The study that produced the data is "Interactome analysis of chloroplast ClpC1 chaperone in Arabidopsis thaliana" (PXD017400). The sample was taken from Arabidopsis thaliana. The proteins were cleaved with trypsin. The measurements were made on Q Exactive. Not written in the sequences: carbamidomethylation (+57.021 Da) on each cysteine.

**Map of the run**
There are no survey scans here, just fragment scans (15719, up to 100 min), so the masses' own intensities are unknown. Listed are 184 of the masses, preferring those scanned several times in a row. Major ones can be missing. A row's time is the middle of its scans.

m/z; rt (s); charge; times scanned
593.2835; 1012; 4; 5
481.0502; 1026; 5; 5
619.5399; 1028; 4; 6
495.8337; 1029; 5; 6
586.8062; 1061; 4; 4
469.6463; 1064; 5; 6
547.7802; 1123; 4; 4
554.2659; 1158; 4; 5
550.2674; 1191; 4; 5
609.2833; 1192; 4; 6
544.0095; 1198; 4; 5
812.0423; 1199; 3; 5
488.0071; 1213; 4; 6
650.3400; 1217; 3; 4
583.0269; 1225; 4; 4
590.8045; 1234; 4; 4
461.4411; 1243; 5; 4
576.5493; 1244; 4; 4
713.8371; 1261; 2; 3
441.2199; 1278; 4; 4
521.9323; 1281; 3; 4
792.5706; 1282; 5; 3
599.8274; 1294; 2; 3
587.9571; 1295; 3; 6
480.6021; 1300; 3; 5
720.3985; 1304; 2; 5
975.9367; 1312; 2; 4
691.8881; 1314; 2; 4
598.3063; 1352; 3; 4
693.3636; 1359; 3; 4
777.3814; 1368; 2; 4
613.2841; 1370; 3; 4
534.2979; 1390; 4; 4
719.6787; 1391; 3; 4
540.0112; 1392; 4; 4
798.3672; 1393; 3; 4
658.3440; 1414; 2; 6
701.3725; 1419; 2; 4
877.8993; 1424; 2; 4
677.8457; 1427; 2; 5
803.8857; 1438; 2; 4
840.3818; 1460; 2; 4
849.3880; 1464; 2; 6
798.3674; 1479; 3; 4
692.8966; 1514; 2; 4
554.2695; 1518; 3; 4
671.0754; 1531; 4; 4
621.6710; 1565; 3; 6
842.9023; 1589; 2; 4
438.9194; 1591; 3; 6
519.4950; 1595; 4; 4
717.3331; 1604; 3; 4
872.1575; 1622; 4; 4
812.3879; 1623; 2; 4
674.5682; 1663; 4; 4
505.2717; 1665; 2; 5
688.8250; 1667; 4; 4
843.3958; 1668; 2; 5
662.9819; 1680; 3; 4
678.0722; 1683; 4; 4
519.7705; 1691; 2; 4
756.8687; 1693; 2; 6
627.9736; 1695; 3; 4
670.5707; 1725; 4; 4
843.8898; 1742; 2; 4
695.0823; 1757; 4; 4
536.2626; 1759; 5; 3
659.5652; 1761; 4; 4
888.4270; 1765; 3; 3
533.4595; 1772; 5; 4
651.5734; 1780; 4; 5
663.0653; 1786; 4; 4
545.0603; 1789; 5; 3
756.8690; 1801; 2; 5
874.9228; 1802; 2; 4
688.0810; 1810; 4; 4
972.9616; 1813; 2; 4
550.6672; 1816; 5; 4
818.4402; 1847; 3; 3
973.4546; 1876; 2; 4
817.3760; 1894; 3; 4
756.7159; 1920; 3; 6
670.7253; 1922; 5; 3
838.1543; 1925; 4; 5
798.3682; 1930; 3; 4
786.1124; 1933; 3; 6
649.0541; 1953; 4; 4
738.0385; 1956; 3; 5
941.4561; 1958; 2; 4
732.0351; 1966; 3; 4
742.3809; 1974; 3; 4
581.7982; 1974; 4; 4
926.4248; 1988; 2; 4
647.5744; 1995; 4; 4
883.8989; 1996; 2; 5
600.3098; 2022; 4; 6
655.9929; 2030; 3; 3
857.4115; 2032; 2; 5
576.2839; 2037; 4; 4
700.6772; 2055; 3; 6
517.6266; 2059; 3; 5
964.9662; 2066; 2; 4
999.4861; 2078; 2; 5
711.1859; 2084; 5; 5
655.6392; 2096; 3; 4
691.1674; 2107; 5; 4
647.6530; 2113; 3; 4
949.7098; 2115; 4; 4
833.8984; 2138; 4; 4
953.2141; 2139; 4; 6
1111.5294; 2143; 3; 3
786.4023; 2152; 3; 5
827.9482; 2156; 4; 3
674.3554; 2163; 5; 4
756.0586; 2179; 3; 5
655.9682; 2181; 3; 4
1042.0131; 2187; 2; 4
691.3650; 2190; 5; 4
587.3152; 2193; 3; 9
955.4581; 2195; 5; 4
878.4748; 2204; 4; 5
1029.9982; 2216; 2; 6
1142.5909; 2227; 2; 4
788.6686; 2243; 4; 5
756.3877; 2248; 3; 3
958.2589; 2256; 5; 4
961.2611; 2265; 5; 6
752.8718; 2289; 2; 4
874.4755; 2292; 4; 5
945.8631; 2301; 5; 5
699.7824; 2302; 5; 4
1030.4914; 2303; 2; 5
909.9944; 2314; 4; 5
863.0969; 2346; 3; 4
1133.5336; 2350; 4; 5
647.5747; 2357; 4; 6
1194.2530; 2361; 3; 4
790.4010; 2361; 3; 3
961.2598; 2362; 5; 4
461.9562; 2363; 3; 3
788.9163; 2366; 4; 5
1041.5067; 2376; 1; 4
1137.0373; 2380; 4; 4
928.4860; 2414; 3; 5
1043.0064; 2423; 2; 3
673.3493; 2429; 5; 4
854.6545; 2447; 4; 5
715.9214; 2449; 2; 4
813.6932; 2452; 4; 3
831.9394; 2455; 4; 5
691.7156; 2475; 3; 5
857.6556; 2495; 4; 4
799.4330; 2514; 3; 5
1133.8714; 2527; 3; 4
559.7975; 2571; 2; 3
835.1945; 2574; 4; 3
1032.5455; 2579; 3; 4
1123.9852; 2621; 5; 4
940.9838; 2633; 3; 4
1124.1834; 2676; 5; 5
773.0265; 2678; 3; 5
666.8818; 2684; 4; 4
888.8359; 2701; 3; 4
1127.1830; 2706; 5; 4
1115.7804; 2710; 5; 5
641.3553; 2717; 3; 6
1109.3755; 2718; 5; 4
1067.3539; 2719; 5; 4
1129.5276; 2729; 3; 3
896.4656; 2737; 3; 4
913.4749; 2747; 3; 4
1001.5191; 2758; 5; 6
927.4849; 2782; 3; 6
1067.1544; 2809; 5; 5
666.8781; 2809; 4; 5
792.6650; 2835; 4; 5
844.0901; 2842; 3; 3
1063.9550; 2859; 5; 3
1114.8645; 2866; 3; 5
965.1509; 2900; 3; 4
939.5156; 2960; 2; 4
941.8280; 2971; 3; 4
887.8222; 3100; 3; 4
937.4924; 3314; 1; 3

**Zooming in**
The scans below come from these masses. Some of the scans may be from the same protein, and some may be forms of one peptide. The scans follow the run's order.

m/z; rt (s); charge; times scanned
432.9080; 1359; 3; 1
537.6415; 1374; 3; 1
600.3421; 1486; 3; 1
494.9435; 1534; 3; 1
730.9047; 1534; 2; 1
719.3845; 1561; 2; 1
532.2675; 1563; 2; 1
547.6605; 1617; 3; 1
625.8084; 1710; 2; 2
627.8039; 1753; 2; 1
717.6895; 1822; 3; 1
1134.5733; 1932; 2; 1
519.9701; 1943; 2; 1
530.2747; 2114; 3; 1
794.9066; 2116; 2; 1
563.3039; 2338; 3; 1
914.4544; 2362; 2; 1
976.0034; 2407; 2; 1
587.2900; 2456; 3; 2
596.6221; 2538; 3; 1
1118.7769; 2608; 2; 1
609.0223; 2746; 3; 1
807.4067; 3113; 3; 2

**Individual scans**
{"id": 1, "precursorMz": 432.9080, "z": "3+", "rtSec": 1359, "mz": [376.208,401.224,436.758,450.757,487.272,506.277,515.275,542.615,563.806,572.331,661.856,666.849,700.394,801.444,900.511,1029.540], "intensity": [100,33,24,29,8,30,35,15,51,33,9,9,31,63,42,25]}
Sequences that fit:
#1 VAPEVTQHFIR | very strong
Fragment ions: y9+++ at 376.208; y6++ at 401.224; y7++ at 450.757; y8-H2O++ at 506.277; y8++ at 515.275; y9++ at 563.806; y4 at 572.331; y5 at 700.394; y6 at 801.444; y7 at 900.511; y8 at 1029.540

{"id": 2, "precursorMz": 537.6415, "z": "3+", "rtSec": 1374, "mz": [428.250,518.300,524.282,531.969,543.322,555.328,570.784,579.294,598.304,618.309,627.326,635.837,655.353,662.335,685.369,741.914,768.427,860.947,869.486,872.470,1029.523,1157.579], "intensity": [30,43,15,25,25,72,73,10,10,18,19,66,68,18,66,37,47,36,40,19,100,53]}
Sequences that fit:
#1 KLVLQCTLHETIR | very strong
Fragment ions: y4 at 518.300; parent-NH3+++ at 531.969; y9-NH3++ at 570.784; y9++ at 579.294; y10-NH3++ at 627.326; y10++ at 635.837; y5 at 655.353; y11++ at 685.369; y12++ at 741.914; y7 at 869.486; y8 at 1029.523; y9 at 1157.579

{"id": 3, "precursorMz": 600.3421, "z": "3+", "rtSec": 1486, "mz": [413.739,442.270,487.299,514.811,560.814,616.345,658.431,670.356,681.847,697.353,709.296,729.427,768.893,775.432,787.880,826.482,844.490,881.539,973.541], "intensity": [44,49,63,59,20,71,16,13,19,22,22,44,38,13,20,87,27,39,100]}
Sequences that fit:
#1 KIGVFIEGEPIEPSRK | strong
Fragment ions: y7++ at 413.739; y4 at 487.299; y5 at 616.345; b6 at 658.431; y6 at 729.427; y7 at 826.482; b8 at 844.490; b9 at 973.541

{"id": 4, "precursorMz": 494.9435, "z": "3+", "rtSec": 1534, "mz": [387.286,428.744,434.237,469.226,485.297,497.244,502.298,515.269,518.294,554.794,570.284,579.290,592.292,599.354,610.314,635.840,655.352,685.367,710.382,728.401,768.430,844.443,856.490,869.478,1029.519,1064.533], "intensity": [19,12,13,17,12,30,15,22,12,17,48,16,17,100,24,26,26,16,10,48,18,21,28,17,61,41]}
Against scan 2, the neutral mass is about 128.09 Da lighter. Shared peaks include scan 2's y4, y5, y7, y8, y9++, y10++ and y11++.
Sequences that fit:
#1 LVLQCTLHETIR | very strong
Fragment ions: y8++ at 515.269; y4 at 518.294; y9-H2O++ at 570.284; y9++ at 579.290; y10++ at 635.840; y5 at 655.352; y11++ at 685.367; y6 at 768.430; y7 at 869.478; y8 at 1029.519

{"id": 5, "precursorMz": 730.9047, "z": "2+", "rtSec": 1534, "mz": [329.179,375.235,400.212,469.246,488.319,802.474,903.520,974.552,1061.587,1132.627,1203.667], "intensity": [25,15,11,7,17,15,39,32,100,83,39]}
Sequences that fit:
#1 SGLAASATSQVLVEK | strong
Fragment ions: b4 at 329.179; b5 at 400.212; b6-H2O at 469.246; y7 at 802.474; y8 at 903.520; y9 at 974.552; y10 at 1061.587; y11 at 1132.627; y12 at 1203.667

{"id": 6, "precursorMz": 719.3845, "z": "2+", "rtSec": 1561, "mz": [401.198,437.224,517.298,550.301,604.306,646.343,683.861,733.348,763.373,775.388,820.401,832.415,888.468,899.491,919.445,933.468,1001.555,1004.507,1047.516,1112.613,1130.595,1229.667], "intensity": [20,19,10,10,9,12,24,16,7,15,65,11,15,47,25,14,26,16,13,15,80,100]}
Sequences that fit:
#1 AHVELLEEQLEK | very strong
Fragment ions: y4 at 517.298; b5 at 550.301; y5 at 646.343; y11++ at 683.861; y6 at 775.388; y7 at 888.468; y8 at 1001.555; y9 at 1130.595; y10 at 1229.667
Looks chimeric with: DFEQSVEAQETR (2+), giving y5 at 604.306; y6 at 733.348; y7 at 832.415; y8 at 919.445; y9 at 1047.516

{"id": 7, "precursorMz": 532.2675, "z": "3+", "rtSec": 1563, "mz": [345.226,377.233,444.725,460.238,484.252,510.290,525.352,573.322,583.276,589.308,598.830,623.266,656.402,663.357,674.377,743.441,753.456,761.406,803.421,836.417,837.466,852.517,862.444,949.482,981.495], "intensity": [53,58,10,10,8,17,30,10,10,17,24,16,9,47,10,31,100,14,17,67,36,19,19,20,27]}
Sequences that fit: unidentified

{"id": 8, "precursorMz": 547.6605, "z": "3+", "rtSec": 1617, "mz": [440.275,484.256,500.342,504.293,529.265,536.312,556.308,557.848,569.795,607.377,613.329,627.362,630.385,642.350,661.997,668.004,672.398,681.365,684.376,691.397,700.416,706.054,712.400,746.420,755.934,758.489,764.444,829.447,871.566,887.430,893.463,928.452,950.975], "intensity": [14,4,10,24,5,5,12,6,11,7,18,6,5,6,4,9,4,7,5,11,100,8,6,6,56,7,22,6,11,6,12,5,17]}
Sequences that fit:
#1 LQGEVDKLKEQILK | very strong
Fragment ions: y9++ at 557.848; y10++ at 607.377; y5 at 630.385; b12++ at 691.397; y12++ at 700.416; y13-NH3++ at 755.934; y13++ at 764.444; y7 at 871.566

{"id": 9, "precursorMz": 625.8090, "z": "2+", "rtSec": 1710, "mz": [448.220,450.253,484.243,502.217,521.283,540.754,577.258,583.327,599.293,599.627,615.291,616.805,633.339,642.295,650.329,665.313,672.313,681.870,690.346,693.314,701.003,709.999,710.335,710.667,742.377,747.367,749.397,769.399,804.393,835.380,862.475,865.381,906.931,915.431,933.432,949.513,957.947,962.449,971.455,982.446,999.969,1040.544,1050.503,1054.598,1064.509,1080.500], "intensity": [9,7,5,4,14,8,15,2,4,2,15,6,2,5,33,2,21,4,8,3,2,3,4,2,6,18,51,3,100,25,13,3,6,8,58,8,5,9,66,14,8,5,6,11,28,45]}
Sequences that fit:
#1 GIFEGGLESADR | strong
Fragment ions: y4 at 448.220; y10++ at 540.754; y5 at 577.258; parent-H2O++ at 616.805; y6 at 690.346; y7 at 747.367; y8 at 804.393; y9 at 933.432; y10 at 1080.500

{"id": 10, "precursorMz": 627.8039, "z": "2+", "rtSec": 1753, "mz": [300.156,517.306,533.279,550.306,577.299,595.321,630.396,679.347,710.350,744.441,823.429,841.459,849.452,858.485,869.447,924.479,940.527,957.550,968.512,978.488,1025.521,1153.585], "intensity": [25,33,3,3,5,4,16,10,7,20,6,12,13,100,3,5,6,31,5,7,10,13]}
Sequences that fit:
#1 EFEGIEQQFK | strong
Fragment ions: y4-NH3 at 533.279; y4 at 550.306; y5 at 679.347; y7 at 849.452; y8 at 978.488

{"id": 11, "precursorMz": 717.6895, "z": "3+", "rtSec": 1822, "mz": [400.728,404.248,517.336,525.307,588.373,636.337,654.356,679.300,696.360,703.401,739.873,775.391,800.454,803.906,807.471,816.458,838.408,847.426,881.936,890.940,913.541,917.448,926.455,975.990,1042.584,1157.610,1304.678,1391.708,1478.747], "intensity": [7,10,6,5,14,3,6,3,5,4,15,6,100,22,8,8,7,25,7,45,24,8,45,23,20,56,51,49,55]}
Sequences that fit:
#1 AEVASSGASSFDELPDALKEK | very strong
Fragment ions: y7++ at 400.728; y3 at 404.248; y4 at 517.336; int PDALK at 525.307; y5 at 588.373; y12++ at 696.360; y6 at 703.401; y13++ at 739.873; y14++ at 775.391; y7 at 800.454; y15++ at 803.906; y16-H2O++ at 838.408; y16++ at 847.426; y17-H2O++ at 881.936; y17++ at 890.940; y8 at 913.541; y18-H2O++ at 917.448; y18++ at 926.455; y19++ at 975.990; y9 at 1042.584; y10 at 1157.610; y11 at 1304.678; y12 at 1391.708; y13 at 1478.747

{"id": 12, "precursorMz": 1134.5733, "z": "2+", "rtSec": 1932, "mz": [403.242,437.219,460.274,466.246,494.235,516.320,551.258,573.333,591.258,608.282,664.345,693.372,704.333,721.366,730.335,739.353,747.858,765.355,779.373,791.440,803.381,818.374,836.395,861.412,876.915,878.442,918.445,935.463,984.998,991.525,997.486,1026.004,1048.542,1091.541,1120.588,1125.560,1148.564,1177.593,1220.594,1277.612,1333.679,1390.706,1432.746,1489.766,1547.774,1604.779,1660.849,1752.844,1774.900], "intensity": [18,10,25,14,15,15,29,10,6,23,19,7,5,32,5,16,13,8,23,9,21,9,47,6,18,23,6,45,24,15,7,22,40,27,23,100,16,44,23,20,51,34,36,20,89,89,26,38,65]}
Sequences that fit: no reliable match

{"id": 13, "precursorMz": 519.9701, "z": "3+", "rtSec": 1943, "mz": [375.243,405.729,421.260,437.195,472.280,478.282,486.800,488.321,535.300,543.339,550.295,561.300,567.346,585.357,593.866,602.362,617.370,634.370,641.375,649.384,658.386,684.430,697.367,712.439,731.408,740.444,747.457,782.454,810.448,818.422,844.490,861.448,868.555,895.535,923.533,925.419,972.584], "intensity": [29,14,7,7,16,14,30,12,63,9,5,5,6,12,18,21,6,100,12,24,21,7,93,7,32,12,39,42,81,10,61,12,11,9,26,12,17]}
Sequences that fit:
#1 ELETLKLENLSLR | very strong
Fragment ions: b7-NH3++ at 405.729; int ETLK at 472.280; y8-NH3++ at 478.282; y8++ at 486.800; y4 at 488.321; y9++ at 543.339; y10-NH3++ at 585.357; y10++ at 593.866; y5 at 602.362; y11-H2O++ at 649.384; y11++ at 658.386; b6-NH3 at 697.367; y6 at 731.408; y7 at 844.490; y8 at 972.584

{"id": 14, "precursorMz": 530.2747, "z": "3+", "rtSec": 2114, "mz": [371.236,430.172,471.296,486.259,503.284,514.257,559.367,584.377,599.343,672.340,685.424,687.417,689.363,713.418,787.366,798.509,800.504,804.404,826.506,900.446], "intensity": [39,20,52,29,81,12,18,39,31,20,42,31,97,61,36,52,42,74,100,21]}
Sequences that fit:
#1 IKELDWDWDQLK | strong
Fragment ions: int WDQ at 430.172; y4-NH3 at 486.259; y4 at 503.284; b5 at 599.343; y5-NH3 at 672.340; y5 at 689.363; y6-NH3 at 787.366; b7 at 900.446
Looks chimeric with: NFLTLPNIK (2+), giving y4 at 471.296; y5 at 584.377; y6 at 685.424; y7 at 798.509

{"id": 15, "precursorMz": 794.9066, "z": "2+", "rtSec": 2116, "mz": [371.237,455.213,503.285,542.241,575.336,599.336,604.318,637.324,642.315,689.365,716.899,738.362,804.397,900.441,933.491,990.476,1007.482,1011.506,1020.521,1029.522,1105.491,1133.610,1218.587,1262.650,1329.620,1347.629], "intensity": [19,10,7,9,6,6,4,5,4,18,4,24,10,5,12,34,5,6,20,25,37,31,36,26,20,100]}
Same neutral mass as scan 14, in a different charge state and at about the same time. Recurring here: that scan's b5, b7, y4 and y5.
Sequences that fit:
#1 IKELDWDWDQLK | very strong
Fragment ions: b3 at 371.237; y4 at 503.285; b5 at 599.336; y5 at 689.365; y11++ at 738.362; y6 at 804.397; b7 at 900.441; y7 at 990.476; y8 at 1105.491; y9 at 1218.587; b10 at 1329.620; y10 at 1347.629

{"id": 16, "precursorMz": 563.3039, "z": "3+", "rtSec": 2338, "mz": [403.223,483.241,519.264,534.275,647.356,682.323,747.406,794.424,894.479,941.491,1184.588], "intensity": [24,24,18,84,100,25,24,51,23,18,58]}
Sequences that fit:
#1 VIYKDGAFFLMDLR | strong
Fragment ions: y3 at 403.223; y4 at 534.275; y5 at 647.356; b7 at 747.406; y6 at 794.424; b8 at 894.479; y7 at 941.491; y10 at 1184.588

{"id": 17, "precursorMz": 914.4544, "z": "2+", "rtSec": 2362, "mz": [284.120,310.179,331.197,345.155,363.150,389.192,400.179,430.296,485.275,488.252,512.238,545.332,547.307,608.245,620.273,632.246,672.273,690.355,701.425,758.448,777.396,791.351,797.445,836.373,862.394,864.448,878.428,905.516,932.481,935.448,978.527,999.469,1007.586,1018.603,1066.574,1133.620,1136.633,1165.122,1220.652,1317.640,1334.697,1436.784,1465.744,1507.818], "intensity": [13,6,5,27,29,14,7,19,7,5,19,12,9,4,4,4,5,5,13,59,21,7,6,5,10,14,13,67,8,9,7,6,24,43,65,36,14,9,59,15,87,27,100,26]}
Sequences that fit:
#1 FSQMNSDLFGGVDAIVK | very strong
Fragment ions: b3-H2O at 345.155; y4 at 430.296; y5 at 545.332; b5 at 608.245; y7 at 701.425; y8 at 758.448; y9 at 905.516; y10 at 1018.603; y11 at 1133.620; y12 at 1220.652; y13 at 1334.697; y14 at 1465.744

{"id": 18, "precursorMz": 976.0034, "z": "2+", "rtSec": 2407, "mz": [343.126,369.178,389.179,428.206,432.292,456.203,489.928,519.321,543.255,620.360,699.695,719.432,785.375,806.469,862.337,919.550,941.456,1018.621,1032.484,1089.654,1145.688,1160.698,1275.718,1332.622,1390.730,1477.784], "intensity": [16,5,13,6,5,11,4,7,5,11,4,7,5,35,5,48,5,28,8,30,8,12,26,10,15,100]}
Sequences that fit:
#1 DASSLSDDAAVLSVTSTLAK | very strong
Fragment ions: b4-H2O at 343.126; b5-H2O at 456.203; y5 at 519.321; y6 at 620.360; y7 at 719.432; y8 at 806.469; b9 at 862.337; y9 at 919.550; y10 at 1018.621; y11 at 1089.654; y12 at 1160.698; y13 at 1275.718; y14 at 1390.730; y15 at 1477.784

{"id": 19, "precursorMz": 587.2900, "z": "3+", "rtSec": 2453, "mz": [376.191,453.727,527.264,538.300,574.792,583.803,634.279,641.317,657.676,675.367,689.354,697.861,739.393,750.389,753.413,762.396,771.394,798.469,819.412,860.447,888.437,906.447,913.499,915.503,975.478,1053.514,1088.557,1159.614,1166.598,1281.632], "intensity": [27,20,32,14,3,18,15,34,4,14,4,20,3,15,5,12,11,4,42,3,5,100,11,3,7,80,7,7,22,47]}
Sequences that fit:
#1 SMFLDLFSGSHSYLR | very strong
Fragment ions: int FLD at 376.191; y8++ at 453.727; y9++ at 527.264; y4 at 538.300; y10-H2O++ at 574.792; y10++ at 583.803; y11++ at 641.317; y5 at 675.367; y12++ at 697.861; y6 at 762.396; y13++ at 771.394; y7 at 819.412; y8-H2O at 888.437; y8 at 906.447; y9 at 1053.514; y10 at 1166.598; y11 at 1281.632

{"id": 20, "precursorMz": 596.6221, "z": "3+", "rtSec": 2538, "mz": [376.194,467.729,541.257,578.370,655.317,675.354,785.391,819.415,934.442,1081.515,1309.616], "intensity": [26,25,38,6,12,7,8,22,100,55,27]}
Sequences that fit:
#1 SMFLDLFS[Formyl]GSHSYLR | weak
Fragment ions: y8++ at 467.729; y9++ at 541.257; y11++ at 655.317; y5 at 675.354; y13++ at 785.391; y7 at 819.415; y8 at 934.442; y9 at 1081.515; y11 at 1309.616

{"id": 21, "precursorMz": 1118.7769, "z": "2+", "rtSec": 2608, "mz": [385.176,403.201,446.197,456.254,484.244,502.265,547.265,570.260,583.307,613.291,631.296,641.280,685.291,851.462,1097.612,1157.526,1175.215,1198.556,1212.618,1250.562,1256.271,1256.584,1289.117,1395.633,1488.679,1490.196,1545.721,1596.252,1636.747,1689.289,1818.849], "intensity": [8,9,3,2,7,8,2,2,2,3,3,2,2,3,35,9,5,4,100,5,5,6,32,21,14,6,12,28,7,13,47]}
Sequences that fit: no confident match

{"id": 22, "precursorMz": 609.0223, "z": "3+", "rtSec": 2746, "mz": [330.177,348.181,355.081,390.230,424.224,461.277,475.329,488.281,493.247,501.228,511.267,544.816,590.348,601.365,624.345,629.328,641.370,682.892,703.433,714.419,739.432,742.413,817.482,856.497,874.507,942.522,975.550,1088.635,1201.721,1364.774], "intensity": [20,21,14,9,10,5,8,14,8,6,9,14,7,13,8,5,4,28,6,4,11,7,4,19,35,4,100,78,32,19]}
Sequences that fit:
#1 LSFLYLITGNLDKLSK | very strong
Fragment ions: b3-H2O at 330.177; int FLY at 424.224; b4 at 461.277; y4 at 475.329; y9++ at 488.281; y10++ at 544.816; y5 at 590.348; y11++ at 601.365; b5 at 624.345; y12++ at 682.892; y6 at 703.433; y13++ at 739.432; y7 at 817.482; y15++ at 856.497; y8 at 874.507; y9 at 975.550; y10 at 1088.635; y11 at 1201.721; y12 at 1364.774

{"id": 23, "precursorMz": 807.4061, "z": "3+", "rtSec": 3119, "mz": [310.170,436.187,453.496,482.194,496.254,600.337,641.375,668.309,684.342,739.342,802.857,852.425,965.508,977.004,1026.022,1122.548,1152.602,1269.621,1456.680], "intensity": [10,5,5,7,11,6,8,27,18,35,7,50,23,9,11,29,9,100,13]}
Sequences that fit:
#1 IPVPFSPPDGDFWLLAGDWYK | strong
Fragment ions: y3 at 496.254; b6 at 641.375; y5 at 668.309; y6 at 739.342; y7 at 852.425; y8 at 965.508; b11 at 1122.548; b12 at 1269.621

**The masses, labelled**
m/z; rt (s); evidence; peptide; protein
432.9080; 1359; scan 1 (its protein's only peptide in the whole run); VAPEVTQHFIR; PSD (rests on one peptide)
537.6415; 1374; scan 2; KLVLQCTLHETIR; At2g21390 (or a close relative)
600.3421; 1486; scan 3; KIGVFIEGEPIEPSRK; CAC3
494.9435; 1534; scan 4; LVLQCTLHETIR; At2g21390 (or a close relative)
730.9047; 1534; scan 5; SGLAASATSQVLVEK; CARB
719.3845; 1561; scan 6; AHVELLEEQLEK; SS4
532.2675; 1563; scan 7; not assigned; -
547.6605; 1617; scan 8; LQGEVDKLKEQILK; CAC3
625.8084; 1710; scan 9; GIFEGGLESADR; At1g62020
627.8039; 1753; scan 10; EFEGIEQQFK; SS4
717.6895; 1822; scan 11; AEVASSGASSFDELPDALKEK; CAC3
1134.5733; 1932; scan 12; not assigned; -
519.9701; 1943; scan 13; ELETLKLENLSLR; SS4
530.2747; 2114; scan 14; IKELDWDWDQLK; CARB
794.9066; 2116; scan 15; IKELDWDWDQLK; CARB
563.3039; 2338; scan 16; VIYKDGAFFLMDLR; ZEP
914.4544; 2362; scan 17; FSQMNSDLFGGVDAIVK; At2g21390
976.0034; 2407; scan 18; DASSLSDDAAVLSVTSTLAK; NOT10
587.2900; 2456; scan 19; SMFLDLFSGSHSYLR; At2g21390
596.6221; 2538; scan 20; SMFLDLFS[Formyl]GSHSYLR (only a guess); At2g21390, if the peptide is right
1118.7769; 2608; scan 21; not assigned; -
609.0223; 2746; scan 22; LSFLYLITGNLDKLSK; At2g21390 (or a close relative)
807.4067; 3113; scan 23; IPVPFSPPDGDFWLLAGDWYK; SKS4

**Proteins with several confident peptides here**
- Scans 2, 4, 17, 19 and 22: 5 peptides of Coatomer subunit alpha-2 (At2g21390, Q9SJT9). These scans cover residues 181-197, 519-531, 705-720 and 952-966 of its 1218 residues. 3 of the peptides could also come from a close relative. Scan 20 may belong here too.
- Scans 3, 8 and 11: 3 peptides of Acetyl-coenzyme A carboxylase carboxyl transferase subunit alpha, chloroplastic (CAC3, Q9LD43). These scans cover residues 404-419, 435-448 and 584-604 of its 769 residues.
- Scans 5, 14 and 15: 2 peptides of Carbamoyl phosphate synthase arginine-specific large chain, chloroplastic (CARB, Q42601). These scans cover residues 286-300 and 505-516 of its 1187 residues.
- Scans 6, 10 and 13: 3 peptides of Probable starch synthase 4, chloroplastic/amyloplastic (SS4, Q0WVX5). These scans cover residues 249-260, 281-293 and 887-896 of its 1040 residues.